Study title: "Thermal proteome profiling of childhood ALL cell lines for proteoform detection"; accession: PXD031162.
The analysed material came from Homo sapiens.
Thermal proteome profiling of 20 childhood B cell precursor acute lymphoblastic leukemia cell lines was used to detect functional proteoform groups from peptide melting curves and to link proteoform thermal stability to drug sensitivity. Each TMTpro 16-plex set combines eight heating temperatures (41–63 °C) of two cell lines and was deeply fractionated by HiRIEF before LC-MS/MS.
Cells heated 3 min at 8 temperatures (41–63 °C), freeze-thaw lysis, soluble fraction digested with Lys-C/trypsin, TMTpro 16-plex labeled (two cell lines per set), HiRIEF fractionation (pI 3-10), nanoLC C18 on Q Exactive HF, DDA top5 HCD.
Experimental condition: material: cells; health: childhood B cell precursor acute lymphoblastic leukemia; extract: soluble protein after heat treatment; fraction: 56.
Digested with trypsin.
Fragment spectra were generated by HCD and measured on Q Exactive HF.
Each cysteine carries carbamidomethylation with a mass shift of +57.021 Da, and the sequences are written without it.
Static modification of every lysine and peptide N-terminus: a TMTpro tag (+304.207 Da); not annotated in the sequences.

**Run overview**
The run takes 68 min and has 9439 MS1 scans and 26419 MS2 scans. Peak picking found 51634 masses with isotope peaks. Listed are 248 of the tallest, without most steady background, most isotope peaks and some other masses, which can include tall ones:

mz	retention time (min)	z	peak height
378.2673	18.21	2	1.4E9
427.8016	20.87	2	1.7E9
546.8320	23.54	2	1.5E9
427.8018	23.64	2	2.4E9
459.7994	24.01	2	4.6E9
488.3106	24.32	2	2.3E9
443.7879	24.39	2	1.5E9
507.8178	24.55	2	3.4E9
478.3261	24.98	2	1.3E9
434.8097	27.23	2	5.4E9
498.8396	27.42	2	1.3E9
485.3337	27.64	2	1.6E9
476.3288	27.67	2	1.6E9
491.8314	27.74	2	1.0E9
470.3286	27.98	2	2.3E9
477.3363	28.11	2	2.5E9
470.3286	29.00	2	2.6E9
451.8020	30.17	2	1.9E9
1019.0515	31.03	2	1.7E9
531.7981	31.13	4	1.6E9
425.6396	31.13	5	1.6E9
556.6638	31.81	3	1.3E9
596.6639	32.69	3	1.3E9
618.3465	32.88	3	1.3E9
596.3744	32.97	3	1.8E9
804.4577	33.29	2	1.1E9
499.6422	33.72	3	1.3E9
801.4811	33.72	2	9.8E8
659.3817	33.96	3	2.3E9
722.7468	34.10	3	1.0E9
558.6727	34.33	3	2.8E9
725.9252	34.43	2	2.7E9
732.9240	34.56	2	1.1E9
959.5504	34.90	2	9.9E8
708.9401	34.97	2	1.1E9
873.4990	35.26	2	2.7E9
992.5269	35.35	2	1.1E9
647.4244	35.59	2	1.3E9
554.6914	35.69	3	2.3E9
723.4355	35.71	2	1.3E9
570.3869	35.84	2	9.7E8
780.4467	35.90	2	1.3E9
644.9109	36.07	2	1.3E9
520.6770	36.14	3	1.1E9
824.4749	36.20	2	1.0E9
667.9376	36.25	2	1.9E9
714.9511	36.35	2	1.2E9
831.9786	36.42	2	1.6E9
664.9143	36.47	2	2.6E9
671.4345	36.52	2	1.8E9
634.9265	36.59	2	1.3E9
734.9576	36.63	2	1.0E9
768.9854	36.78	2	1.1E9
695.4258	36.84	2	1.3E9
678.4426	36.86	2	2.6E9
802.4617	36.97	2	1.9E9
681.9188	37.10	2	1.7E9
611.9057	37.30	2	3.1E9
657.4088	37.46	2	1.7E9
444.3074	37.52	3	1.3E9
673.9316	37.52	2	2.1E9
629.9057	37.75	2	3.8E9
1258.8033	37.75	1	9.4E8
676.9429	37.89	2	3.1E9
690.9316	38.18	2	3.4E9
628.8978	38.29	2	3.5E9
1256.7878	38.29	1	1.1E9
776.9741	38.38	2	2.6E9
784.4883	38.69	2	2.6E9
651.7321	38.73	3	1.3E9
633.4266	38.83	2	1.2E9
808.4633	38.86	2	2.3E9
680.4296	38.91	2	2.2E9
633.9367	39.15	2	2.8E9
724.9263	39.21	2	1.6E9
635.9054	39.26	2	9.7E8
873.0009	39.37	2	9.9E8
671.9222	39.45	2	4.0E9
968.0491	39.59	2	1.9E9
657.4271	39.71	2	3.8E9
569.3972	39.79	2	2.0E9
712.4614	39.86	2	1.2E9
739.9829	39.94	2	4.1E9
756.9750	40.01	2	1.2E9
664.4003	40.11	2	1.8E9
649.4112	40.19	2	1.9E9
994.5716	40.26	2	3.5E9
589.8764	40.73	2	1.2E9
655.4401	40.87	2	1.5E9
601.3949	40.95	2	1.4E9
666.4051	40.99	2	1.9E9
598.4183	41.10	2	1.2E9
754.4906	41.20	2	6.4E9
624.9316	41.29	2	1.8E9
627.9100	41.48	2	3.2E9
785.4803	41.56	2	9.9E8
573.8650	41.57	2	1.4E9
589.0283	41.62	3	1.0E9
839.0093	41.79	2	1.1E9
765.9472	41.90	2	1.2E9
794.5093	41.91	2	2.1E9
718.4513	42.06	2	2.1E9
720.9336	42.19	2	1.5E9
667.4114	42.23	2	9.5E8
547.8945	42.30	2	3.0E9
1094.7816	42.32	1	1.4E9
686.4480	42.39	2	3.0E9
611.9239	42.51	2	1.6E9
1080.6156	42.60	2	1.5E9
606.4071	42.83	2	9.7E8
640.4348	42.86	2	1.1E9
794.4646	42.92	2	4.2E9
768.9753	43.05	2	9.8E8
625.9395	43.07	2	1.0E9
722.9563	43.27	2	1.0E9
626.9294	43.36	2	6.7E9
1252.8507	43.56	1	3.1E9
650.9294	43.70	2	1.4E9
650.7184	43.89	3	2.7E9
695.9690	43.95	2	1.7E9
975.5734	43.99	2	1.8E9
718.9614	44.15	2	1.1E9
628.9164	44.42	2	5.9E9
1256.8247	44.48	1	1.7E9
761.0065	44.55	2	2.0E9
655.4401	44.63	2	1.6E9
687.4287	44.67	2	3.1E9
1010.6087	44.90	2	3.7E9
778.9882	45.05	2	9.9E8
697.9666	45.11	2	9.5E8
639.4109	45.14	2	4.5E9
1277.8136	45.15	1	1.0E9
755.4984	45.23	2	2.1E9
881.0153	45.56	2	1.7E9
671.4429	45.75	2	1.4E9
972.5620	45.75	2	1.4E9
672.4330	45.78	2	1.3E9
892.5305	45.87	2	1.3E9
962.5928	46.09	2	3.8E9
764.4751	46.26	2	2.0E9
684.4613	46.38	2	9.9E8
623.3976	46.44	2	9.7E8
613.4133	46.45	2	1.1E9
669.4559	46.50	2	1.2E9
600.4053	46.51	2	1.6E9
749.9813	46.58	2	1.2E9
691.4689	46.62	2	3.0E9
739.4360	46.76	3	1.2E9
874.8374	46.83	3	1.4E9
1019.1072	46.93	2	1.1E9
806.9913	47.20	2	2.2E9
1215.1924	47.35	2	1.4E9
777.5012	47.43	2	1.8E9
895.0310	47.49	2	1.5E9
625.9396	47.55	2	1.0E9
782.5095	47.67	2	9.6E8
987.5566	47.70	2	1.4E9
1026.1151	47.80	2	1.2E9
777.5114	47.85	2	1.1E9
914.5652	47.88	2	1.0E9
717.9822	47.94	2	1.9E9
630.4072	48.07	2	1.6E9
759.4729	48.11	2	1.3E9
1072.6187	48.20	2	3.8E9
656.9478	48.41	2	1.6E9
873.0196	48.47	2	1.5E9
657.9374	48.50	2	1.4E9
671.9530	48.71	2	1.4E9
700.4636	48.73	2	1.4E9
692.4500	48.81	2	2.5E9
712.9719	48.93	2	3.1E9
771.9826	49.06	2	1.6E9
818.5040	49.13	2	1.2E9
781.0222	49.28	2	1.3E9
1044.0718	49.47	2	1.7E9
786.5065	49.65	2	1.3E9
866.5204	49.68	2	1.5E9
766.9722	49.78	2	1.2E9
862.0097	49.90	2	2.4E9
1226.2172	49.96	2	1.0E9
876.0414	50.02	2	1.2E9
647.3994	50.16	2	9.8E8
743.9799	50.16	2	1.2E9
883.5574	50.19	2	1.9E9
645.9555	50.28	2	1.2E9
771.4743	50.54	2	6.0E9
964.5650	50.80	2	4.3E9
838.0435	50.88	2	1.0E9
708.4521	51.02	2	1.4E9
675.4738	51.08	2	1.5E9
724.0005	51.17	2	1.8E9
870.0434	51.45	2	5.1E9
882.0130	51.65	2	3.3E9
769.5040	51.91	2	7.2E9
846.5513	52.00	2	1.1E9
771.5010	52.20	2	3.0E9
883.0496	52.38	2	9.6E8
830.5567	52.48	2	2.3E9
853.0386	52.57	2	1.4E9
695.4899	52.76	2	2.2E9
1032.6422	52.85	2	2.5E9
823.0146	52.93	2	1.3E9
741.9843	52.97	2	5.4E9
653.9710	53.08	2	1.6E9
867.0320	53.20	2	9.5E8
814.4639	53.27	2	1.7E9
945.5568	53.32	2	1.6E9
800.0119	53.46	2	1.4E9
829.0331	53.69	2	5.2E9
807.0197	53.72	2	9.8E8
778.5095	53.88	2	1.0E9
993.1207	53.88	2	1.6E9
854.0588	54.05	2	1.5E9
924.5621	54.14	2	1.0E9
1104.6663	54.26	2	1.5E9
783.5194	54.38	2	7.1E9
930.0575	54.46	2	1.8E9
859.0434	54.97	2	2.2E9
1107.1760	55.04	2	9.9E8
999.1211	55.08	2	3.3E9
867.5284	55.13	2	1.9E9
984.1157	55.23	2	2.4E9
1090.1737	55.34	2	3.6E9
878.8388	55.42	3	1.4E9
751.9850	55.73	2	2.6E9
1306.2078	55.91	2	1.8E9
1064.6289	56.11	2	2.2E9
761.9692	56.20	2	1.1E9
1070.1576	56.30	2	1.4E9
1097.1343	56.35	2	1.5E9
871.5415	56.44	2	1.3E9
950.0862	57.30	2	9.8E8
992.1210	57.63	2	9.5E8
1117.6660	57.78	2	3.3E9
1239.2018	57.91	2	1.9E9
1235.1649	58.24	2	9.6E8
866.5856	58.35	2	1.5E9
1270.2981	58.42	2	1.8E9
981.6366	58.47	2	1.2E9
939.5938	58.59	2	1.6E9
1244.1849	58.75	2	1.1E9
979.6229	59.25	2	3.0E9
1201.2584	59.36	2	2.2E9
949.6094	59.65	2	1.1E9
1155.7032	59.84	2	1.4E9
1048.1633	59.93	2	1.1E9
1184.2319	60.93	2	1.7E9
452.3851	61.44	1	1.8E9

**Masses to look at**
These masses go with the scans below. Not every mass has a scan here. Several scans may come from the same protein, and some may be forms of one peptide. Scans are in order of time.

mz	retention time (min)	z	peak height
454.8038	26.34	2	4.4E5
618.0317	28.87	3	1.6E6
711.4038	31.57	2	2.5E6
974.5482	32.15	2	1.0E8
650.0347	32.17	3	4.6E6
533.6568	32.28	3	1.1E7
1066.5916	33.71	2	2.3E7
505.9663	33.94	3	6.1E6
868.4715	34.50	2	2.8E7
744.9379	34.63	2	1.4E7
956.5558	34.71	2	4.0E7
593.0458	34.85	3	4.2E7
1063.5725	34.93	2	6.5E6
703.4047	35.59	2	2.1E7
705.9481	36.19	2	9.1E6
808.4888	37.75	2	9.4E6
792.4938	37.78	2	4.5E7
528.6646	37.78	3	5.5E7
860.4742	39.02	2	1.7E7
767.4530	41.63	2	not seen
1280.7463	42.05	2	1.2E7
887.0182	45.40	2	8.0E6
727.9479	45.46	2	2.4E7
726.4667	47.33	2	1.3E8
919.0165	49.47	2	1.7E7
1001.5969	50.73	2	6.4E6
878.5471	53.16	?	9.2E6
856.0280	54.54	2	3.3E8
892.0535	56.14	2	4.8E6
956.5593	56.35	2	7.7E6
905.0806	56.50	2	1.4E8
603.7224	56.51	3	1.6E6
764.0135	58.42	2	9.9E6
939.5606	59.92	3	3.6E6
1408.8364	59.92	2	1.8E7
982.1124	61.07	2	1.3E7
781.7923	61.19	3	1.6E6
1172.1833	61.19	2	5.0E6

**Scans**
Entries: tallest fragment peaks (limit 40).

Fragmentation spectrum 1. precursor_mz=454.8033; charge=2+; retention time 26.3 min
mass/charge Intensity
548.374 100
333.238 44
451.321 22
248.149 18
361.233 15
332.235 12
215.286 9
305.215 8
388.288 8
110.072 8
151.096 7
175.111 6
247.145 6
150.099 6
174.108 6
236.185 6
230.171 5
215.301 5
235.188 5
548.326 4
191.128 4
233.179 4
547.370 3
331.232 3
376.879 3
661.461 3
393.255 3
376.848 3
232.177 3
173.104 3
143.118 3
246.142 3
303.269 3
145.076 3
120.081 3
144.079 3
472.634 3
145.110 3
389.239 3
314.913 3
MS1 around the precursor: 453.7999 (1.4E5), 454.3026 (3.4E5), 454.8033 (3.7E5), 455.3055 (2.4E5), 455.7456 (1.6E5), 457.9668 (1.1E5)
Call: no peptide assigned

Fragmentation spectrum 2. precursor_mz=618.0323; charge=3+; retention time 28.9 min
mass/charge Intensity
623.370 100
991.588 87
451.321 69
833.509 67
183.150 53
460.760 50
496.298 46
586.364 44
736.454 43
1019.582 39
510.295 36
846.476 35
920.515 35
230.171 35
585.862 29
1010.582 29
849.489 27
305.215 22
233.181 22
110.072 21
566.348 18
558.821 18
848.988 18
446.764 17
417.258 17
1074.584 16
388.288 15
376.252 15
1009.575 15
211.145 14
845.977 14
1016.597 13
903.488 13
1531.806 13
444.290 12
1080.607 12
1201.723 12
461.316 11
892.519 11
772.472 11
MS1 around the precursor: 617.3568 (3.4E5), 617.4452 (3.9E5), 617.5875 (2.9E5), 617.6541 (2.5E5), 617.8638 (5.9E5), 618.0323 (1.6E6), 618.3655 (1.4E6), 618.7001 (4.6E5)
Call: RPSSTSVPLGDK, 99%
Protein: Nuclear distribution protein nudE homolog 1 (NDE1, Q9NXR1)
Explained peaks: 183.150 = internal PL-28; 211.145 = internal PL; 305.215 = tag ion; 417.258 = y(5)^2; 451.321 = y(1); 460.760 = b(6)^2; 461.316 = b(1); 510.295 = b(7)^2; 558.821 = b(8)^2; 566.348 = y(2); 623.370 = y(3); 736.454 = y(4); 833.509 = y(5); 892.519 = a(6); 903.488 = b(6)-17; 920.515 = b(6); 991.588 = a(7); 1019.582 = b(7)

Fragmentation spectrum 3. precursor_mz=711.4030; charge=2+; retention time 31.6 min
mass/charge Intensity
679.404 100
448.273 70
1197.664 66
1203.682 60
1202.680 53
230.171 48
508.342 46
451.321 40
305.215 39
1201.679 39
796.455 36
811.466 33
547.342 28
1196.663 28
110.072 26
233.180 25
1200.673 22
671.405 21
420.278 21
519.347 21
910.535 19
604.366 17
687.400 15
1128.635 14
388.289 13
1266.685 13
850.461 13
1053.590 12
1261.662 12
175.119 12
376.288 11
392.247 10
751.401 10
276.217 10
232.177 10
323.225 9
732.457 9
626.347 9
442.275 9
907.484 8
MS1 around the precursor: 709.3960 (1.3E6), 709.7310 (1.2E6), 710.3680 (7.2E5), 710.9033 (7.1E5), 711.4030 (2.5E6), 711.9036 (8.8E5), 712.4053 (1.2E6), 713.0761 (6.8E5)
Call: E(me)VGM(ox)YGK, 90%
Protein: DNA damage-binding protein 1 (DDB1, Q16531)
Explained peaks: 305.215 = tag ion; 420.278 = a(1); 448.273 = b(1); 451.321 = y(1); 508.342 = y(2); 519.347 = a(2); 547.342 = b(2); 604.366 = b(3); 671.405 = y(3); 679.404 = p-64^2; 687.400 = b(4)-64; 751.401 = b(4); 811.466 = y(5)-64; 850.461 = b(5)-64; 907.484 = b(6)-64; 910.535 = y(6)-64

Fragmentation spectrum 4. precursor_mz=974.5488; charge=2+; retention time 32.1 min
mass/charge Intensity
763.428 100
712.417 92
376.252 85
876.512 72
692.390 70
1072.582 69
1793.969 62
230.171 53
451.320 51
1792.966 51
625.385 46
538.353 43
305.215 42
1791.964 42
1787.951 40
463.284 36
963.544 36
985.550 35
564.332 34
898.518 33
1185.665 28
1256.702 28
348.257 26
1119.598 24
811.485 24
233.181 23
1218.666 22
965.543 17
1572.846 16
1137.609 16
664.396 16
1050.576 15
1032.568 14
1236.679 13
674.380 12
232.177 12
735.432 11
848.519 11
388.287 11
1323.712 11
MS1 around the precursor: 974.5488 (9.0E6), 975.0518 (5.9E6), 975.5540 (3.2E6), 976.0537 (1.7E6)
Call: ASTQALSSSVSSSK, 99%
Protein: DNA damage-binding protein 1 (DDB1, Q16531)
Explained peaks: 305.215 = tag ion; 348.257 = a(1); 376.252 = b(1); 451.320 = y(1); 463.284 = b(2); 538.353 = y(2); 564.332 = b(3); 625.385 = y(3); 664.396 = a(4); 674.380 = b(4)-18; 692.390 = b(4); 712.417 = y(4); 735.432 = a(5); 763.428 = b(5); 811.485 = y(5); 848.519 = a(6); 876.512 = b(6); 898.518 = y(6); 963.544 = b(7); 965.543 = p-18^2; 985.550 = y(7); 1032.568 = b(8)-18; 1050.576 = b(8); 1072.582 = y(8); 1119.598 = b(9)-18; 1137.609 = b(9); 1185.665 = y(9); 1218.666 = b(10)-18; 1236.679 = b(10); 1256.702 = y(10); 1323.712 = b(11); 1572.846 = y(13)

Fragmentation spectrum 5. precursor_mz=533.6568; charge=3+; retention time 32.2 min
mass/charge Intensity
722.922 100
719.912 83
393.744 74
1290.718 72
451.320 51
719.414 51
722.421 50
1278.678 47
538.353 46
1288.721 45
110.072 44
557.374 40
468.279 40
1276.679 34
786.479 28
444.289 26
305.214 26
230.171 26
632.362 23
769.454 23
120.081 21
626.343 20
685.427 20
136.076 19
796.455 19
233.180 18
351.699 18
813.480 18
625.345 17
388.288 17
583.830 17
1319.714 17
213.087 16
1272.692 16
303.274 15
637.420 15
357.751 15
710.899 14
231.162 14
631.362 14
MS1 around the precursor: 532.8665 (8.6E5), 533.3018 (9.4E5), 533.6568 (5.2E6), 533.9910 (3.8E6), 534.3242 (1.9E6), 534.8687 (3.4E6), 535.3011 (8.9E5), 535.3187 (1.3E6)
Call: RLPDQFSK, 99%
Protein: Rap guanine nucleotide exchange factor 6 (RAPGEF6, Q8TEU7)
Explained peaks: 120.081 = imm(F); 231.162 = b(1)^2; 305.214 = tag ion; 393.744 = b(4)^2; 451.320 = y(1); 538.353 = y(2); 557.374 = b(2)-17; 685.427 = y(3); 769.454 = b(4)-17; 786.479 = b(4); 796.455 = y(4)-17; 813.480 = y(4)

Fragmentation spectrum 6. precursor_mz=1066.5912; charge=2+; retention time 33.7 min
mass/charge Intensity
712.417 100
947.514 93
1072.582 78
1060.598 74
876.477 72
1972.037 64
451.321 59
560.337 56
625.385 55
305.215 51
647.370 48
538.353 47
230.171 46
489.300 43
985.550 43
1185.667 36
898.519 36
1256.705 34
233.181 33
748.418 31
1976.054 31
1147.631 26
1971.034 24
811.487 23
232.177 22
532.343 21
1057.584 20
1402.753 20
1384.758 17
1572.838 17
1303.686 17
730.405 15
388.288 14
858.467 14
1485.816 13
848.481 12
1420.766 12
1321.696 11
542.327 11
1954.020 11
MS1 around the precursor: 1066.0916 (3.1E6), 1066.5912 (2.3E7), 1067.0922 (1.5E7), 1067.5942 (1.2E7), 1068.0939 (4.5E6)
Against scan 4, the neutral mass is about 184.08 Da heavier. Recurring here: scan 4's y(4), y(5), y(6), y(7), y(8), y(9), y(10) and y(13). Shifted by that mass: that scan's b(1) to 560.337 (b(3) here), b(2) to 647.370 (b(4) here), b(3) to 748.418 (b(5) here), b(4) to 876.477 (b(6) here), b(5) to 947.514 (b(7) here).
Call: PSASTQALSSSVSSSK, 99%
Protein: DNA damage-binding protein 1 (DDB1, Q16531)
Explained peaks: 305.215 = tag ion; 451.321 = y(1); 489.300 = b(2); 532.343 = a(3); 538.353 = y(2); 542.327 = b(3)-18; 560.337 = b(3); 625.385 = y(3); 647.370 = b(4); 712.417 = y(4); 730.405 = b(5)-18; 748.418 = b(5); 811.487 = y(5); 848.481 = a(6); 858.467 = b(6)-18; 876.477 = b(6); 898.519 = y(6); 947.514 = b(7); 985.550 = y(7); 1057.584 = p-18^2; 1060.598 = b(8); 1072.582 = y(8); 1147.631 = b(9); 1185.667 = y(9); 1256.705 = y(10); 1303.686 = b(11)-18; 1321.696 = b(11); 1384.758 = y(11); 1402.753 = b(12)-18; 1420.766 = b(12); 1485.816 = y(12); 1572.838 = y(13)

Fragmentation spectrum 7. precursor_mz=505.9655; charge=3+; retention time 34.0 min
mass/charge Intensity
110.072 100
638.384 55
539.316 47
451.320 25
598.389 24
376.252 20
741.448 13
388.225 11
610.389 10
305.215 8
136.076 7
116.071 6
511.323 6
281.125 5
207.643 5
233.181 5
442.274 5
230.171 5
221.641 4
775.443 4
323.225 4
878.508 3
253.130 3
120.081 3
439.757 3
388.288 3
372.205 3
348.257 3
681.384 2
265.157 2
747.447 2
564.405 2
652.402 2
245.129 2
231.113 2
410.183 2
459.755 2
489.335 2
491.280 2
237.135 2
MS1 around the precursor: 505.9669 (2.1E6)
Call: AYVHE(me)FK, 90%
Protein: Aminopeptidase B (RNPEP, Q9H4A4)
Explained peaks: 110.072 = imm(H); 120.081 = imm(F); 136.076 = imm(Y); 237.135 = internal VH; 253.130 = internal HE(me)-28; 281.125 = internal HE(me); 305.215 = tag ion; 348.257 = a(1); 376.252 = b(1); 388.225 = b(4)^2; 439.757 = y(4)^2; 451.320 = y(1); 459.755 = b(5)^2; 511.323 = a(2); 539.316 = b(2); 598.389 = y(2); 610.389 = a(3); 638.384 = b(3); 741.448 = y(3); 747.447 = a(4); 775.443 = b(4); 878.508 = y(4)

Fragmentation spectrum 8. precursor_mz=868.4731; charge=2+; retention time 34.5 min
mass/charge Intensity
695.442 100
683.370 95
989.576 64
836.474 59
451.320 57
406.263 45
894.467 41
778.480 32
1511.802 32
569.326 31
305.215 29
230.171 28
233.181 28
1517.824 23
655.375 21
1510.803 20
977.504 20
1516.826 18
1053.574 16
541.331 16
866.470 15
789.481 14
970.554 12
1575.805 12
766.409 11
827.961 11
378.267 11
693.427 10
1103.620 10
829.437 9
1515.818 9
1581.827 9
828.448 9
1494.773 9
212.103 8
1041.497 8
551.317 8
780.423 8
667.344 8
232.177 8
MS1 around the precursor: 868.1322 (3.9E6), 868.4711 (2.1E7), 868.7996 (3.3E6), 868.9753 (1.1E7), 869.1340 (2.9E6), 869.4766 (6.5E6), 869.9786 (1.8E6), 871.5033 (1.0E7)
Call: TYNPNM(ox)PFK, 99%
Protein: Cell division cycle and apoptosis regulator protein 1 (CCAR1, Q8IX12)
Explained peaks: 212.103 = internal NP; 305.215 = tag ion; 378.267 = a(1); 406.263 = b(1); 451.320 = y(1); 541.331 = a(2); 551.317 = b(2)-18; 569.326 = b(2); 655.375 = a(3); 683.370 = b(3); 695.442 = y(3); 778.480 = y(4)-64; 780.423 = b(4); 836.474 = p-64^2; 866.470 = a(5); 894.467 = b(5); 977.504 = b(6)-64; 989.576 = y(6)-64; 1041.497 = b(6); 1053.574 = y(6); 1103.620 = y(7)-64

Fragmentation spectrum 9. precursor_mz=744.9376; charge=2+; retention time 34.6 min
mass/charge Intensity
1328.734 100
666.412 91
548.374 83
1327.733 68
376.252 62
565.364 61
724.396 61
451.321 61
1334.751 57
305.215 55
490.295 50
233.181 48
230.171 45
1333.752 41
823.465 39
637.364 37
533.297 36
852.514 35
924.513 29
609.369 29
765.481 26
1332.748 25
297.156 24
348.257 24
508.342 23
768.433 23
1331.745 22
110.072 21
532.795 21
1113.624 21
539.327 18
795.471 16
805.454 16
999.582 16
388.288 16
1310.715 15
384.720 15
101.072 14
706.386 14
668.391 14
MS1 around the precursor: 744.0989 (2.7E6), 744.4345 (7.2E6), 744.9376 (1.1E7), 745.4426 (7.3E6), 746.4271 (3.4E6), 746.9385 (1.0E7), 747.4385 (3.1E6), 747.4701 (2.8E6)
Call: ANFSVTGGK, 99%
Protein: WD repeat-containing protein 5 (WDR5, P61964) (or a close relative)
Explained peaks: 305.215 = tag ion; 348.257 = a(1); 376.252 = b(1); 451.321 = y(1); 490.295 = b(2); 508.342 = y(2); 565.364 = y(3); 609.369 = a(3); 637.364 = b(3); 666.412 = y(4); 706.386 = b(4)-18; 724.396 = b(4); 765.481 = y(5); 795.471 = a(5); 805.454 = b(5)-18; 823.465 = b(5); 852.514 = y(6); 924.513 = b(6); 999.582 = y(7); 1113.624 = y(8)

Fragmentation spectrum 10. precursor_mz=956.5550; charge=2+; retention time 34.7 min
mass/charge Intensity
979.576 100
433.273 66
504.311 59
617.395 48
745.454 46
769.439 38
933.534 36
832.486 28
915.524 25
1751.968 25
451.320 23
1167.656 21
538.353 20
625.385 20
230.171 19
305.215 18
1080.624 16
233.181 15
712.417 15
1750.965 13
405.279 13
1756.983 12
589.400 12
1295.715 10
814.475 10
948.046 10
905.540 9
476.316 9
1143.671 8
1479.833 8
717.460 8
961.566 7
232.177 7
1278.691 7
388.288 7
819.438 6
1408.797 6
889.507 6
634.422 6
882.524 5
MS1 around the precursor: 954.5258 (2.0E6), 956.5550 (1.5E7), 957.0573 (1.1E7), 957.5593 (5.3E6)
Call: QALQSTPLGSSSK, 99%
Protein: Protein transport protein Sec16A (SEC16A, O15027)
Explained peaks: 305.215 = tag ion; 405.279 = a(1); 433.273 = b(1); 451.320 = y(1); 476.316 = a(2); 504.311 = b(2); 538.353 = y(2); 589.400 = a(3); 617.395 = b(3); 625.385 = y(3); 712.417 = y(4); 717.460 = a(4); 745.454 = b(4); 769.439 = y(5); 814.475 = b(5)-18; 832.486 = b(5); 882.524 = y(6); 905.540 = a(6); 915.524 = b(6)-18; 933.534 = b(6); 948.046 = p-17^2; 961.566 = y(7)-18; 979.576 = y(7); 1080.624 = y(8); 1143.671 = b(8); 1167.656 = y(9); 1278.691 = y(10)-17; 1295.715 = y(10); 1408.797 = y(11); 1479.833 = y(12)

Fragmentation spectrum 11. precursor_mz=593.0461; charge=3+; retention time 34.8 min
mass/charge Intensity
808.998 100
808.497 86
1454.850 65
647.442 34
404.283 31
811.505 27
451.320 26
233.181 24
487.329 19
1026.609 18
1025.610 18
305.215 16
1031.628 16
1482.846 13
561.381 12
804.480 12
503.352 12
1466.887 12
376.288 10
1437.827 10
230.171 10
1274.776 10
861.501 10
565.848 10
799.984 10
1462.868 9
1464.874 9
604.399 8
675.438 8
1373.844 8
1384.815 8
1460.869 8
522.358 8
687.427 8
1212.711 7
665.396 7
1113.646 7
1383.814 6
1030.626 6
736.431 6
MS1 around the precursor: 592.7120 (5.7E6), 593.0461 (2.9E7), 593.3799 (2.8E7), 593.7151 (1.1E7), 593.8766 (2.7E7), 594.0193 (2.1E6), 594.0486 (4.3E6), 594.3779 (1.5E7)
Call: VVTAEGLRPVK, 99%
Protein: DNA damage-binding protein 1 (DDB1, Q16531)
Explained peaks: 305.215 = tag ion; 376.288 = a(1); 404.283 = b(1); 451.320 = y(1); 487.329 = y(6)^2; 503.352 = b(2); 565.848 = b(8)^2; 604.399 = b(3); 647.442 = y(3); 675.438 = b(4); 687.427 = y(10)^2; 804.480 = b(5); 861.501 = b(6); 1274.776 = y(9); 1373.844 = y(10)

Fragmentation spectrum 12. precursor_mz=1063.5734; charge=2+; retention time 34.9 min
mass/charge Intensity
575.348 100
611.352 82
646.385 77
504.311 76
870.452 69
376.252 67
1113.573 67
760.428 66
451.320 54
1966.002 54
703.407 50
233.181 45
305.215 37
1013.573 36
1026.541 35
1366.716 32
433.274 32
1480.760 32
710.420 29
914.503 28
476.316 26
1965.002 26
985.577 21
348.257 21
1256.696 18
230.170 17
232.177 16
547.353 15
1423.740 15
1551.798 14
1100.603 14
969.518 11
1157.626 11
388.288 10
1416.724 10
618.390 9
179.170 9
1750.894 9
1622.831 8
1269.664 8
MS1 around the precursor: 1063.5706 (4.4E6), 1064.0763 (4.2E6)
Call: AGAAAGGPGVSGVCVCK, 99%
Protein: Insulin-like growth factor-binding protein 7 (IGFBP7, Q16270)
Explained peaks: 305.215 = tag ion; 348.257 = a(1); 376.252 = b(1); 433.274 = b(2); 451.320 = y(1); 476.316 = a(3); 504.311 = b(3); 547.353 = a(4); 575.348 = b(4); 611.352 = y(2); 618.390 = a(5); 646.385 = b(5); 703.407 = b(6); 710.420 = y(3); 760.428 = b(7); 870.452 = y(4); 914.503 = b(9); 969.518 = y(5); 985.577 = a(10); 1013.573 = b(10); 1026.541 = y(6); 1100.603 = b(11); 1113.573 = y(7); 1157.626 = b(12); 1256.696 = b(13); 1269.664 = y(9); 1366.716 = y(10); 1416.724 = b(14); 1423.740 = y(11); 1480.760 = y(12); 1551.798 = y(13); 1622.831 = y(14); 1750.894 = y(16)

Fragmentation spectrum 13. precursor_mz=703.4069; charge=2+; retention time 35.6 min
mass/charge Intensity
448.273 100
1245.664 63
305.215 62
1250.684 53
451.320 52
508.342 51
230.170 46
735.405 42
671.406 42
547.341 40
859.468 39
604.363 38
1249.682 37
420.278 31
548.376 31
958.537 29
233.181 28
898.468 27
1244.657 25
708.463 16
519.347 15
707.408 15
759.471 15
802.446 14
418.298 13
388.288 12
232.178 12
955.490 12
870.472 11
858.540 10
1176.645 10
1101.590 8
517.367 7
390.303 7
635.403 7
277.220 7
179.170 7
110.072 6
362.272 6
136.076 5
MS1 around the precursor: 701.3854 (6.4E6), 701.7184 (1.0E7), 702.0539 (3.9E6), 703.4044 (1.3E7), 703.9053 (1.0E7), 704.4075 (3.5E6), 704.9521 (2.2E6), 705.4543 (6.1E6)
Relative to scan 3, this peptide measures about 15.99 Da lighter. Shared peaks include that scan's b(1), b(2), b(3), y(1), y(2) and y(3). Moved by the same mass: scan 3's b(4) to 735.405.
Call: E(me)VGMYGK, 90%
Protein: DNA damage-binding protein 1 (DDB1, Q16531)
Explained peaks: 136.076 = imm(Y); 305.215 = tag ion; 420.278 = a(1); 448.273 = b(1); 451.320 = y(1); 508.342 = y(2); 519.347 = a(2); 547.341 = b(2); 604.363 = b(3); 671.406 = y(3); 707.408 = a(4); 735.405 = b(4); 802.446 = y(4); 859.468 = y(5); 870.472 = a(5); 898.468 = b(5); 955.490 = b(6); 958.537 = y(6)

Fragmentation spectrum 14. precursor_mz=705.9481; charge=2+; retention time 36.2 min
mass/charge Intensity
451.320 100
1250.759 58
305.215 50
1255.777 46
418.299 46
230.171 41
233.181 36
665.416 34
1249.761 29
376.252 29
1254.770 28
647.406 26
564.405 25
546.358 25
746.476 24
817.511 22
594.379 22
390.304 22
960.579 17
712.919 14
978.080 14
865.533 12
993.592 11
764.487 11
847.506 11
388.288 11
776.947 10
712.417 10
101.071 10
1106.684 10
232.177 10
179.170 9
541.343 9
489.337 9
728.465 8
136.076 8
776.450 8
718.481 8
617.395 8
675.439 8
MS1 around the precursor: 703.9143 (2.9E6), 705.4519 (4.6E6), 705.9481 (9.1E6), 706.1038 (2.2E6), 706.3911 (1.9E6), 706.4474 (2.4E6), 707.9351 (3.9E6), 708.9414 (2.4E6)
Call: LQTVAE(me)K, 90%
Protein: DNA damage-binding protein 1 (DDB1, Q16531)
Explained peaks: 101.071 = imm(Q); 305.215 = tag ion; 390.304 = a(1); 418.299 = b(1); 451.320 = y(1); 546.358 = b(2); 594.379 = y(2); 647.406 = b(3); 665.416 = y(3); 718.481 = a(4); 728.465 = b(4)-18; 746.476 = b(4); 764.487 = y(4); 817.511 = b(5); 865.533 = y(5); 960.579 = b(6); 993.592 = y(6)

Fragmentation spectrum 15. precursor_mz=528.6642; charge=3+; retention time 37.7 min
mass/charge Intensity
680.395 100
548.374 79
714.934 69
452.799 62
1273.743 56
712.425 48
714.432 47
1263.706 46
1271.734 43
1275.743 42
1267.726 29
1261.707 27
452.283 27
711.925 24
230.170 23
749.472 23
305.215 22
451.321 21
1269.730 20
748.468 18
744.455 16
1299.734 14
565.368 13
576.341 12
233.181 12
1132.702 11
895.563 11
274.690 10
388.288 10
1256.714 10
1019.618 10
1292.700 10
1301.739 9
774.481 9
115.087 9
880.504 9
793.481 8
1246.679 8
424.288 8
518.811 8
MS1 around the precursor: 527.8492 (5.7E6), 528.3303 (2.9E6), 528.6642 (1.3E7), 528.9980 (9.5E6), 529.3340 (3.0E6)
Call: FLDISRPK, 99%
Protein: DNA damage-binding protein 1 (DDB1, Q16531)
Explained peaks: 274.690 = y(2)^2; 305.215 = tag ion; 424.288 = a(1); 451.321 = y(1); 452.283 = b(1); 452.799 = y(5)^2; 518.811 = b(6)^2; 548.374 = y(2); 565.368 = b(2); 680.395 = b(3); 774.481 = y(4)-17; 793.481 = b(4); 880.504 = b(5); 1019.618 = y(6); 1132.702 = y(7)

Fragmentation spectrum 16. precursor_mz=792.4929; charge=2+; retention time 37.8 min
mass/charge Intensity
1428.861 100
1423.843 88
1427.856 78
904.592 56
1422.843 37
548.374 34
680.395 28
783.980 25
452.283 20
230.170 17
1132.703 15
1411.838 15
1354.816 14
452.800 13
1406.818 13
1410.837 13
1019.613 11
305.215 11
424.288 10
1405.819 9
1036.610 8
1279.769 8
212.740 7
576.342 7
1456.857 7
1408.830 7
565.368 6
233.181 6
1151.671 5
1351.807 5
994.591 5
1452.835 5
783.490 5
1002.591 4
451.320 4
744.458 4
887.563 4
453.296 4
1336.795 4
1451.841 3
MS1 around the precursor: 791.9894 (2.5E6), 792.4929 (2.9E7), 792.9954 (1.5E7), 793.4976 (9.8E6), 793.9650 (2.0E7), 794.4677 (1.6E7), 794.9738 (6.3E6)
Same neutral mass as scan 15, in a different charge state and at about the same time. The peaks in common include that scan's b(1), b(2), b(3), y(1), y(2), y(5)^2, y(6) and y(7).
Call: FLDISRPK, 98%
Protein: DNA damage-binding protein 1 (DDB1, Q16531)
Explained peaks: 305.215 = tag ion; 424.288 = a(1); 451.320 = y(1); 452.283 = b(1); 452.800 = y(5)^2; 548.374 = y(2); 565.368 = b(2); 680.395 = b(3); 783.490 = p-18^2; 783.980 = p-17^2; 887.563 = y(5)-17; 904.592 = y(5); 1002.591 = y(6)-17; 1019.613 = y(6); 1036.610 = b(6); 1132.703 = y(7)

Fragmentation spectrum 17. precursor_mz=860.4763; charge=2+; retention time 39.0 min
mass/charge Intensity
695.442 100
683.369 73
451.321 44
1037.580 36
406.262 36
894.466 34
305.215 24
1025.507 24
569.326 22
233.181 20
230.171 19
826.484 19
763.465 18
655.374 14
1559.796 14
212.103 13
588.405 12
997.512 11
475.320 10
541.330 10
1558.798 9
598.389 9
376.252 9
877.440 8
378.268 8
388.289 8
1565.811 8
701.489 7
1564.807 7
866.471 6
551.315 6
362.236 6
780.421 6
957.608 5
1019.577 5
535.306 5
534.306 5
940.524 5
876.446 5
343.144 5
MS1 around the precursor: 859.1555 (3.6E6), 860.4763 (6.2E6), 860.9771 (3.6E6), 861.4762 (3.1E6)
Against scan 8, the neutral mass is about 15.99 Da lighter. Shared peaks include that scan's b(1), b(2), b(3), b(4), b(5), y(1) and y(3). Moved by the same mass: that scan's b(6) to 1025.507, y(6) to 1037.580.
Call: TYNPNMPFK, 99%
Protein: Cell division cycle and apoptosis regulator protein 1 (CCAR1, Q8IX12)
Explained peaks: 212.103 = internal NP; 305.215 = tag ion; 343.144 = internal PNM; 378.268 = a(1); 406.262 = b(1); 451.321 = y(1); 541.330 = a(2); 551.315 = b(2)-18; 569.326 = b(2); 598.389 = y(2); 655.374 = a(3); 683.369 = b(3); 695.442 = y(3); 780.421 = b(4); 826.484 = y(4); 866.471 = a(5); 877.440 = b(5)-17; 894.466 = b(5); 940.524 = y(5); 997.512 = a(6); 1025.507 = b(6); 1037.580 = y(6)

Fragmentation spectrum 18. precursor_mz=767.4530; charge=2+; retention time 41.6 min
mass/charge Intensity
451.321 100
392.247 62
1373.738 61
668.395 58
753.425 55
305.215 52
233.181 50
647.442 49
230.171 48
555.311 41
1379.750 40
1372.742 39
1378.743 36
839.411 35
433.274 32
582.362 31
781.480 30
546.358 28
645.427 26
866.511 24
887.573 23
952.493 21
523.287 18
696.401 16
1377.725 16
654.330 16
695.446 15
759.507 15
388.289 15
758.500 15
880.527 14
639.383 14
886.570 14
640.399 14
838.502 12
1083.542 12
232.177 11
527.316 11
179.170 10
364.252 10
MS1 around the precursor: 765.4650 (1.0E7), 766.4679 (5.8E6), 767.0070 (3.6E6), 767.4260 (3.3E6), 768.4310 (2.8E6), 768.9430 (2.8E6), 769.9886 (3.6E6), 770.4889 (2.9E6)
Call: SYLLGGGMK, 99%
Protein: Tetratricopeptide repeat protein 19, mitochondrial (TTC19, Q6DKK2)
Explained peaks: 305.215 = tag ion; 364.252 = a(1); 392.247 = b(1); 451.321 = y(1); 527.316 = a(2); 555.311 = b(2); 582.362 = y(2); 639.383 = y(3); 640.399 = a(3); 668.395 = b(3); 696.401 = y(4); 753.425 = y(5); 781.480 = b(4); 838.502 = b(5); 866.511 = y(6)

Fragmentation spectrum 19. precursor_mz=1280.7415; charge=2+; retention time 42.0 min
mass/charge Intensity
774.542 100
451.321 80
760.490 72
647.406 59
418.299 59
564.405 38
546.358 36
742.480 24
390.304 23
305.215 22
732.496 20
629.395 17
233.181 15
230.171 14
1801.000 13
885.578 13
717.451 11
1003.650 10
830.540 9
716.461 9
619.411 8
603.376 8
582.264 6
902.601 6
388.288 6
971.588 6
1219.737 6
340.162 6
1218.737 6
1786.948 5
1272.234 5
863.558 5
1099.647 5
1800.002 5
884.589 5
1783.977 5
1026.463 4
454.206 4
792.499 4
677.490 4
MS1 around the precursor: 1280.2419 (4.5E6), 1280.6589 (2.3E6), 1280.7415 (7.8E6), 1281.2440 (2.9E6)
Call: IQTLPNQNQSQTQPLLK at M+1, 65%; else IQTLPNQNQ(deam)SQTQPLLK, 10%; else IQTLPNQN(deam)QSQTQPLLK, 5%
Protein: Cell division cycle and apoptosis regulator protein 1 (CCAR1, Q8IX12)
Explained peaks, taking the likeliest candidate: 305.215 = tag ion; 340.162 = internal PNQ; 390.304 = a(1); 418.299 = b(1); 451.321 = y(1); 454.206 = internal PNQN; 546.358 = b(2); 564.405 = y(2); 582.264 = internal PNQNQ; 619.411 = a(3); 629.395 = b(3)-18; 647.406 = b(3); 677.490 = y(3); 732.496 = a(4); 742.480 = b(4)-18; 760.490 = b(4); 774.542 = y(4); 885.578 = y(5)-17; 902.601 = y(5); 971.588 = b(6); 1003.650 = y(6); 1099.647 = b(7); 1218.737 = y(8); 1219.737 = y(8) M+1; 1800.002 = y(13); 1801.000 = y(13) M+1

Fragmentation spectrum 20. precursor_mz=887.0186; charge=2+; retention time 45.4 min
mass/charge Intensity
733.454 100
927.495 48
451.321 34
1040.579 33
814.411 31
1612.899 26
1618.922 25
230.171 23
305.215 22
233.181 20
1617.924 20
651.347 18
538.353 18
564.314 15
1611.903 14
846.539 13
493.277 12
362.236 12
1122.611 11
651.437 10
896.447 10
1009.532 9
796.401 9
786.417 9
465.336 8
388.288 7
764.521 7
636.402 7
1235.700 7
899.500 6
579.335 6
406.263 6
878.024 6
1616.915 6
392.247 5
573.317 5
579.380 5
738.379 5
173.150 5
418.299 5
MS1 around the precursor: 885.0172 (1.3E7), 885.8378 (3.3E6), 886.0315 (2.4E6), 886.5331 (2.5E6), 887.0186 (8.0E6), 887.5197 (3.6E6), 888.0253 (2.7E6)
Call: GMASYLLPGQK, 99%
Protein: Constitutive coactivator of peroxisome proliferator-activated receptor gamma (FAM120B, Q96EK7)
Explained peaks: 305.215 = tag ion; 362.236 = b(1); 451.321 = y(1); 493.277 = b(2); 564.314 = b(3); 579.380 = y(2); 636.402 = y(3); 651.347 = b(4); 733.454 = y(4); 786.417 = a(5); 796.401 = b(5)-18; 814.411 = b(5); 846.539 = y(5); 899.500 = a(6); 927.495 = b(6); 1040.579 = b(7)

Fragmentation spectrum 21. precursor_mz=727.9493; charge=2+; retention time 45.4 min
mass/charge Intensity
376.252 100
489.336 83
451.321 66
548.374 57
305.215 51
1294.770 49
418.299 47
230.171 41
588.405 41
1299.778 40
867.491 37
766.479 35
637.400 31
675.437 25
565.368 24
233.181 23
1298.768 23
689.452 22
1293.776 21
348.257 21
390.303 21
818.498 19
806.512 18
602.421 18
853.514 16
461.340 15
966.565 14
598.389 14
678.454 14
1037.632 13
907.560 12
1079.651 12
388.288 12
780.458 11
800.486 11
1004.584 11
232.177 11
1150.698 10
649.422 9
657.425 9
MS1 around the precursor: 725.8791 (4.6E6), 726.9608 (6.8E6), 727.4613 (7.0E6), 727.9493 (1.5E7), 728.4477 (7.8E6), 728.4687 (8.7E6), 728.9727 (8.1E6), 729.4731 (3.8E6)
Call: ALVSE(me)WK, 90%
Protein: DNA damage-binding protein 1 (DDB1, Q16531)
Explained peaks: 305.215 = tag ion; 348.257 = a(1); 376.252 = b(1); 451.321 = y(1); 461.340 = a(2); 489.336 = b(2); 588.405 = b(3); 637.400 = y(2); 657.425 = b(4)-18; 675.437 = b(4); 780.458 = y(3); 800.486 = b(5)-18; 818.498 = b(5); 867.491 = y(4); 966.565 = y(5); 1004.584 = b(6); 1079.651 = y(6)

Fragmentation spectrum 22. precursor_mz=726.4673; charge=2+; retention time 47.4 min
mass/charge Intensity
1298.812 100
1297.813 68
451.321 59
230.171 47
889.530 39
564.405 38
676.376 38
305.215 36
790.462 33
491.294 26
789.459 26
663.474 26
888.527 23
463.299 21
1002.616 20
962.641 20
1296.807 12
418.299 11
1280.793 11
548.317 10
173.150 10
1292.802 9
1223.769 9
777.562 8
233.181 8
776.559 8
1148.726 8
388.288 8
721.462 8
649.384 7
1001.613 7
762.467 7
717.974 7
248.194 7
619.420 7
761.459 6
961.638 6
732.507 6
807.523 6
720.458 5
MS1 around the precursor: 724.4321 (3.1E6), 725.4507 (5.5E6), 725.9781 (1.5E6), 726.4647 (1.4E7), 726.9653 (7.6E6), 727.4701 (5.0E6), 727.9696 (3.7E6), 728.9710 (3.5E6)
Call: WGQIVLK, 99%
Protein: Aminopeptidase B (RNPEP, Q9H4A4)
Explained peaks: 305.215 = tag ion; 451.321 = y(1); 463.299 = a(1); 491.294 = b(1); 548.317 = b(2); 564.405 = y(2); 663.474 = y(3); 676.376 = b(3); 776.559 = y(4); 789.459 = b(4); 888.527 = b(5); 961.638 = y(6); 1001.613 = b(6)

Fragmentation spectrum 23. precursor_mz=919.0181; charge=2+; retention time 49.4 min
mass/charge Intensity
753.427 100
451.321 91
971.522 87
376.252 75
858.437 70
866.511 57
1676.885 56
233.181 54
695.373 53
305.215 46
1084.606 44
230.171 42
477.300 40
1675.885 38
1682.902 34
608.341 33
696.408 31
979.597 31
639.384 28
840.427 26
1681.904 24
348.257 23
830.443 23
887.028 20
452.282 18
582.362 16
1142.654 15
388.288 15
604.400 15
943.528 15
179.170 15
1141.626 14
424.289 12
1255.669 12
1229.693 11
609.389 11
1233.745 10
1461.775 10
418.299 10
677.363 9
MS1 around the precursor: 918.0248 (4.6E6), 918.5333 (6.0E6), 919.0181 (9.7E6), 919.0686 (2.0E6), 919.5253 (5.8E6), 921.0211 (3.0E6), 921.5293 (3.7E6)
Against scan 18, the neutral mass is about 303.13 Da heavier. The peaks in common include that scan's y(1), y(2), y(3), y(4), y(5) and y(6). Moved by the same mass: scan 18's b(1) to 695.373 (b(4) here), b(2) to 858.437 (b(5) here), b(3) to 971.522 (b(6) here), b(4) to 1084.606 (b(7) here), b(5) to 1141.626 (b(8) here).
Call: ATMSYLLGGGMK, 99%
Protein: Tetratricopeptide repeat protein 19, mitochondrial (TTC19, Q6DKK2)
Explained peaks: 305.215 = tag ion; 348.257 = a(1); 376.252 = b(1); 451.321 = y(1); 477.300 = b(2); 582.362 = y(2); 608.341 = b(3); 639.384 = y(3); 677.363 = b(4)-18; 695.373 = b(4); 696.408 = y(4); 753.427 = y(5); 830.443 = a(5); 840.427 = b(5)-18; 858.437 = b(5); 866.511 = y(6); 943.528 = a(6); 971.522 = b(6); 979.597 = y(7); 1084.606 = b(7); 1141.626 = b(8); 1142.654 = y(8); 1229.693 = y(9); 1255.669 = b(10); 1461.775 = y(11)

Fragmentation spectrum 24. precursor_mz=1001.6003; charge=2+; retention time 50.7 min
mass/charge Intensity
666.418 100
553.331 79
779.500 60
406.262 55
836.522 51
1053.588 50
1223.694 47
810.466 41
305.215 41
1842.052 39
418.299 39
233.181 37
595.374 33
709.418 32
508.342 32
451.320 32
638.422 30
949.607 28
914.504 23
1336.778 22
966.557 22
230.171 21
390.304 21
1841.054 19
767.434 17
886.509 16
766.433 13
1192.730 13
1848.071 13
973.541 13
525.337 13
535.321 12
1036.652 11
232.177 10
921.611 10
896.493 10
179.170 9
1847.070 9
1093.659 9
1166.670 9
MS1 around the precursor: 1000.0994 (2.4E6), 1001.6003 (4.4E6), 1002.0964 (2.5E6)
Call: TFIIGISGVTNSGK, 99%
Protein: Nicotinamide riboside kinase 1 (NMRK1, Q9NWW6)
Explained peaks: 305.215 = tag ion; 406.262 = b(1); 451.320 = y(1); 508.342 = y(2); 525.337 = a(2); 535.321 = b(2)-18; 553.331 = b(2); 595.374 = y(3); 638.422 = a(3); 666.418 = b(3); 709.418 = y(4); 779.500 = b(4); 810.466 = y(5); 836.522 = b(5); 921.611 = a(6); 949.607 = b(6); 966.557 = y(7); 1053.588 = y(8); 1093.659 = b(8); 1166.670 = y(9); 1192.730 = b(9); 1223.694 = y(10); 1336.778 = y(11)

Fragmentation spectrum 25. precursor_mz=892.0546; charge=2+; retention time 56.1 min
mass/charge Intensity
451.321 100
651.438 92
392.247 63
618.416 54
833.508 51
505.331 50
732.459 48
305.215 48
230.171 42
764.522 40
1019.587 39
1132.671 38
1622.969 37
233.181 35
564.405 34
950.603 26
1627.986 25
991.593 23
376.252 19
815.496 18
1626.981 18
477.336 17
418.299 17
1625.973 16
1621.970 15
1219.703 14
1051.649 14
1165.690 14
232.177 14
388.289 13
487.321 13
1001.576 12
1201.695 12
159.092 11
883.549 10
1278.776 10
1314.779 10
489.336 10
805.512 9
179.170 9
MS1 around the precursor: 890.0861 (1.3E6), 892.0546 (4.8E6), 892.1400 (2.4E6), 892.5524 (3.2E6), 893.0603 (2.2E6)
Call: SILNTWISLK, 99%
Protein: Bifunctional phosphoribosylaminoimidazole carboxylase/phosphoribosylaminoimidazole succinocarboxamide synthetase (PAICS, P22234)
Explained peaks: 159.092 = imm(W); 305.215 = tag ion; 392.247 = b(1); 451.321 = y(1); 477.336 = a(2); 487.321 = b(2)-18; 505.331 = b(2); 564.405 = y(2); 618.416 = b(3); 651.438 = y(3); 732.459 = b(4); 764.522 = y(4); 805.512 = a(5); 815.496 = b(5)-18; 833.508 = b(5); 883.549 = p-17^2; 950.603 = y(5); 991.593 = a(6); 1001.576 = b(6)-18; 1019.587 = b(6); 1051.649 = y(6); 1132.671 = b(7); 1165.690 = y(7); 1201.695 = b(8)-18; 1219.703 = b(8); 1278.776 = y(8); 1314.779 = b(9)-18

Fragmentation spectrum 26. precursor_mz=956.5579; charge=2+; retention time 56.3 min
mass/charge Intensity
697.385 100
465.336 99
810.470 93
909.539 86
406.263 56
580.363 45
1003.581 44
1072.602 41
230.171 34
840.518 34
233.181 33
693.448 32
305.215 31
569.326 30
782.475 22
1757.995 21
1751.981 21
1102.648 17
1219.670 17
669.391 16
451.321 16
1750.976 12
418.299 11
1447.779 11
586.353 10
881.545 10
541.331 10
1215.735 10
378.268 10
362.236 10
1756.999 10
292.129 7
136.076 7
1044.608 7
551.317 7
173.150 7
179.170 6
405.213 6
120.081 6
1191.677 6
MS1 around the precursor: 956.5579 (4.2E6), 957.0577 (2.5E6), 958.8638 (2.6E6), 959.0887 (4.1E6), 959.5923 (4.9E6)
Call: none found

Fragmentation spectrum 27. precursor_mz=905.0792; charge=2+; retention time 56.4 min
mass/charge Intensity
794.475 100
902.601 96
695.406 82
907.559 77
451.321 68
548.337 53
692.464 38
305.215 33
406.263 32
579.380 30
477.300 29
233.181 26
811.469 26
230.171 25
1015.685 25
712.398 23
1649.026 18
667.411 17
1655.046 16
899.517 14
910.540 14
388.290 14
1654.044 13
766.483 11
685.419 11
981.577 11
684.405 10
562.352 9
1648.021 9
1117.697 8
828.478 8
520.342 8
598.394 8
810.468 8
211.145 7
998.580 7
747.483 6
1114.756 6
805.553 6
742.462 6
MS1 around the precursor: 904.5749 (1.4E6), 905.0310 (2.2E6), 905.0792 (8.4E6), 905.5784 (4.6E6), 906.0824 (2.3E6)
Call: TAAFVLPILQK, 99%
Protein: Probable ATP-dependent RNA helicase DDX49 (DDX49, Q9Y6V7)
Explained peaks: 211.145 = internal LP; 305.215 = tag ion; 406.263 = b(1); 451.321 = y(1); 477.300 = b(2); 520.342 = a(3); 548.337 = b(3); 562.352 = y(2)-17; 579.380 = y(2); 667.411 = a(4); 692.464 = y(3); 695.406 = b(4); 766.483 = a(5); 794.475 = b(5); 805.553 = y(4); 902.601 = y(5); 907.559 = b(6); 1015.685 = y(6); 1114.756 = y(7); 1117.697 = b(8)

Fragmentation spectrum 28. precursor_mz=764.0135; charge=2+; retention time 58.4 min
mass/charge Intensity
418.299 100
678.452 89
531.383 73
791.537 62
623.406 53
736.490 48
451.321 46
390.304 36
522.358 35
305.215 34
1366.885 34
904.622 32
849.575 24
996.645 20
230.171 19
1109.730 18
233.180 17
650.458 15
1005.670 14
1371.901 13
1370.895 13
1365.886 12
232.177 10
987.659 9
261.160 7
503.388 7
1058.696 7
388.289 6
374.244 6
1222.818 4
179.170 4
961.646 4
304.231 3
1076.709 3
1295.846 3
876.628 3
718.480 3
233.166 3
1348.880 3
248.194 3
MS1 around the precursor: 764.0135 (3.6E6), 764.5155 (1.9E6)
Call: LLFILTAK, 99%
Protein: DNA damage-binding protein 1 (DDB1, Q16531)
Explained peaks: 233.166 = internal LF-28; 261.160 = internal LF; 305.215 = tag ion; 374.244 = internal LFI; 390.304 = a(1); 418.299 = b(1); 451.321 = y(1); 503.388 = a(2); 522.358 = y(2); 531.383 = b(2); 623.406 = y(3); 650.458 = a(3); 678.452 = b(3); 718.480 = y(4)-18; 736.490 = y(4); 791.537 = b(4); 849.575 = y(5); 876.628 = a(5); 904.622 = b(5); 987.659 = b(6)-18; 996.645 = y(6); 1005.670 = b(6); 1058.696 = b(7)-18; 1076.709 = b(7); 1109.730 = y(7)

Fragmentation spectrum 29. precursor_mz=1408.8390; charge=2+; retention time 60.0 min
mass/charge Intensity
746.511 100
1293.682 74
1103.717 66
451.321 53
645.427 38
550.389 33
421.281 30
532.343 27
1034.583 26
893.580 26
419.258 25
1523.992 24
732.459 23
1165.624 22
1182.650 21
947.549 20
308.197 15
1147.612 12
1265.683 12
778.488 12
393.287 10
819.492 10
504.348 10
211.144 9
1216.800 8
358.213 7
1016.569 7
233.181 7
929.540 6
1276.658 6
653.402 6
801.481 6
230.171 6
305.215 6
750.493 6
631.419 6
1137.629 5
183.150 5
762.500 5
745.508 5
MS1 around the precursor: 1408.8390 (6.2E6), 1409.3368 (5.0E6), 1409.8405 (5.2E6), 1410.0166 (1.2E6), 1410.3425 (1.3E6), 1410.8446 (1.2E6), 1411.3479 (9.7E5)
Call: NILSSQSMQPPIIPLFPVVK, 99%
Protein: Rap guanine nucleotide exchange factor 6 (RAPGEF6, Q8TEU7)
Explained peaks: 183.150 = internal PI-28; 211.144 = internal PI; 305.215 = tag ion; 308.197 = internal PPI; 358.213 = internal PLF; 419.258 = b(1); 421.281 = internal PPII; 451.321 = y(1); 504.348 = a(2); 532.343 = b(2); 550.389 = y(2); 631.419 = internal PPIIPL; 645.427 = b(3); 653.402 = internal PLFPVV; 732.459 = b(4); 746.511 = y(4); 762.500 = y(11)^2; 801.481 = b(5)-18; 819.492 = b(5); 893.580 = y(5); 929.540 = b(6)-18; 947.549 = b(6); 1016.569 = b(7)-18; 1034.583 = b(7); 1103.717 = y(7); 1137.629 = a(8); 1147.612 = b(8)-18; 1165.624 = b(8); 1216.800 = y(8); 1265.683 = a(9); 1276.658 = b(9)-17; 1293.682 = b(9); 1523.992 = y(11)

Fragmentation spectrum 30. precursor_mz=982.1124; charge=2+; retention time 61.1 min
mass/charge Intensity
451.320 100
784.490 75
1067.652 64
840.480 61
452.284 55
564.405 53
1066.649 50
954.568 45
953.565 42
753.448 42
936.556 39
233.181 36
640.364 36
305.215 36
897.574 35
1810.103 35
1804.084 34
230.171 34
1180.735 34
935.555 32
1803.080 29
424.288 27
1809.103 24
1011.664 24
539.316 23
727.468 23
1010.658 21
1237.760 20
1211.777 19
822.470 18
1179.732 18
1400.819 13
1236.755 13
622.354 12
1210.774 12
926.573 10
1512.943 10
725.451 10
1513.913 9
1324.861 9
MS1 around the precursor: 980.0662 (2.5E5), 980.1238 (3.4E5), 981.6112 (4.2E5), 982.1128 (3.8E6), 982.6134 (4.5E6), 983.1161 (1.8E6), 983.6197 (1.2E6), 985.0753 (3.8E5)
Call: FSTLSLLLGYLK, 99%
Protein: TELO2-interacting protein 1 homolog (TTI1, O43156)
Explained peaks: 305.215 = tag ion; 424.288 = a(1); 451.320 = y(1); 452.284 = b(1); 539.316 = b(2); 564.405 = y(2); 622.354 = b(3)-18; 640.364 = b(3); 725.451 = a(4); 727.468 = y(3); 753.448 = b(4); 784.490 = y(4); 822.470 = b(5)-18; 840.480 = b(5); 897.574 = y(5); 935.555 = b(6)-18; 953.565 = b(6); 954.568 = b(6) M+1; 1010.658 = y(6); 1011.664 = y(6) M+1; 1066.649 = b(7); 1067.652 = b(7) M+1; 1179.732 = b(8); 1210.774 = y(8); 1236.755 = b(9)

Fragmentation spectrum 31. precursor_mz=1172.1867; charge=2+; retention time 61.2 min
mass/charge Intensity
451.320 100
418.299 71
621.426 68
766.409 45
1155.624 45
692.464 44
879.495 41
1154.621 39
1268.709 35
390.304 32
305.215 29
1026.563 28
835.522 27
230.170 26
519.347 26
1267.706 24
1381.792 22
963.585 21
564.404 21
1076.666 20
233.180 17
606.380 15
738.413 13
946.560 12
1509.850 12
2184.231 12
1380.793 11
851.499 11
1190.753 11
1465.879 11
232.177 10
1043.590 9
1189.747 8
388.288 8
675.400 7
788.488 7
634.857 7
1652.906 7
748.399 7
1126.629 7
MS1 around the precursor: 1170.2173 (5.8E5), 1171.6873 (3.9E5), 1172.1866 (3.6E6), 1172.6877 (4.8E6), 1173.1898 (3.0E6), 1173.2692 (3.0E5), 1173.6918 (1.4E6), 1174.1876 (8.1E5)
Call: ITSCIFQLLQE(me)AGIK, 90%
Protein: Bifunctional phosphoribosylaminoimidazole carboxylase/phosphoribosylaminoimidazole succinocarboxamide synthetase (PAICS, P22234)
Explained peaks: 305.215 = tag ion; 390.304 = a(1); 418.299 = b(1); 451.320 = y(1); 519.347 = b(2); 564.404 = y(2); 606.380 = b(3); 621.426 = y(3); 692.464 = y(4); 738.413 = a(4); 748.399 = b(4)-18; 766.409 = b(4); 835.522 = y(5); 851.499 = a(5); 879.495 = b(5); 946.560 = y(6)-17; 963.585 = y(6); 1026.563 = b(6); 1076.666 = y(7); 1126.629 = a(7); 1154.621 = b(7); 1155.624 = b(7) M+1; 1189.747 = y(8); 1190.753 = y(8) M+1; 1267.706 = b(8); 1268.709 = b(8) M+1; 1380.793 = b(9)

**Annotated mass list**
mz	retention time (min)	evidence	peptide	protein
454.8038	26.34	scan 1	no label	-
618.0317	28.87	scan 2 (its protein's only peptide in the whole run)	RPSSTSVPLGDK	NDE1 (rests on one peptide)
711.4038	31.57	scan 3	E(me)VGM(ox)YGK	DDB1
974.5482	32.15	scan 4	ASTQALSSSVSSSK	DDB1
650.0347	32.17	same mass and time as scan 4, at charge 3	ASTQALSSSVSSSK	DDB1
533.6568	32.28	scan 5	RLPDQFSK	RAPGEF6
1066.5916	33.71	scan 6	PSASTQALSSSVSSSK	DDB1
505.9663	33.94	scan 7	AYVHE(me)FK	RNPEP
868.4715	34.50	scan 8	TYNPNM(ox)PFK	CCAR1
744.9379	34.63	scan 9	ANFSVTGGK	WDR5 (or a close relative)
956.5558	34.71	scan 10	QALQSTPLGSSSK	SEC16A
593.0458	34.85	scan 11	VVTAEGLRPVK	DDB1
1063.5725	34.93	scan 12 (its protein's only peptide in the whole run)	AGAAAGGPGVSGVCVCK	IGFBP7 (rests on one peptide)
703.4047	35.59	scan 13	E(me)VGMYGK	DDB1
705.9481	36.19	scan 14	LQTVAE(me)K	DDB1
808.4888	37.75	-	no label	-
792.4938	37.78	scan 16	FLDISRPK	DDB1
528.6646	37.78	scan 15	FLDISRPK	DDB1
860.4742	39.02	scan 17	TYNPNMPFK	CCAR1
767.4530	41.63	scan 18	SYLLGGGMK	TTC19
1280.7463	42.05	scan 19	IQTLPNQNQSQTQPLLK at M+1 (modification uncertain)	CCAR1
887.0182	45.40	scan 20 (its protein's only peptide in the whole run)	GMASYLLPGQK	FAM120B (rests on one peptide)
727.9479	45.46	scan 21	ALVSE(me)WK	DDB1
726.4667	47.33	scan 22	WGQIVLK	RNPEP
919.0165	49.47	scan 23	ATMSYLLGGGMK	TTC19
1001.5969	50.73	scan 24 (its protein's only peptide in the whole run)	TFIIGISGVTNSGK	NMRK1 (rests on one peptide)
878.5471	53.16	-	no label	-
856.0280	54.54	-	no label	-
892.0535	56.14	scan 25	SILNTWISLK	PAICS
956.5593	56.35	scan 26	no label	-
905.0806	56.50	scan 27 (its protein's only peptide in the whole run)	TAAFVLPILQK	DDX49 (rests on one peptide)
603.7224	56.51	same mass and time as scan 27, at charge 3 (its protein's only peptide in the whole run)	TAAFVLPILQK	DDX49 (rests on one peptide)
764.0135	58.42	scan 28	LLFILTAK	DDB1
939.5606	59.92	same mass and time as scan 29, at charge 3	NILSSQSMQPPIIPLFPVVK	RAPGEF6
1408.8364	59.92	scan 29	NILSSQSMQPPIIPLFPVVK	RAPGEF6
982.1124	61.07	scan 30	FSTLSLLLGYLK	TTI1
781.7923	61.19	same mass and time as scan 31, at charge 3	ITSCIFQLLQE(me)AGIK	PAICS
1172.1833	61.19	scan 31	ITSCIFQLLQE(me)AGIK	PAICS

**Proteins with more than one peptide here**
- Scans 3, 4, 6, 11, 13, 14, 15, 16, 21 and 28: 8 peptides of DNA damage-binding protein 1 (DDB1, Q16531). These scans cover residues 43-60, 76-83, 485-491, 754-769, 858-864 and 1097-1104 of its 1140 residues.
- Scans 5 and 29: 2 peptides of Rap guanine nucleotide exchange factor 6 (RAPGEF6, Q8TEU7). These scans cover residues 810-817 and 998-1017 of its 1601 residues.
- Scans 7 and 22: 2 peptides of Aminopeptidase B (RNPEP, Q9H4A4). These scans cover residues 440-446 and 575-581 of its 650 residues.
- Scans 8, 17 and 19: 2 peptides of Cell division cycle and apoptosis regulator protein 1 (CCAR1, Q8IX12). These scans cover residues 191-199 and 205-221 of its 1150 residues.
- Scans 18 and 23: 2 peptides of Tetratricopeptide repeat protein 19, mitochondrial (TTC19, Q6DKK2). These scans cover residues 161-172 of its 380 residues.
- Scans 25 and 31: 2 peptides of Bifunctional phosphoribosylaminoimidazole carboxylase/phosphoribosylaminoimidazole succinocarboxamide synthetase (PAICS, P22234). These scans cover residues 60-74 and 405-414 of its 425 residues.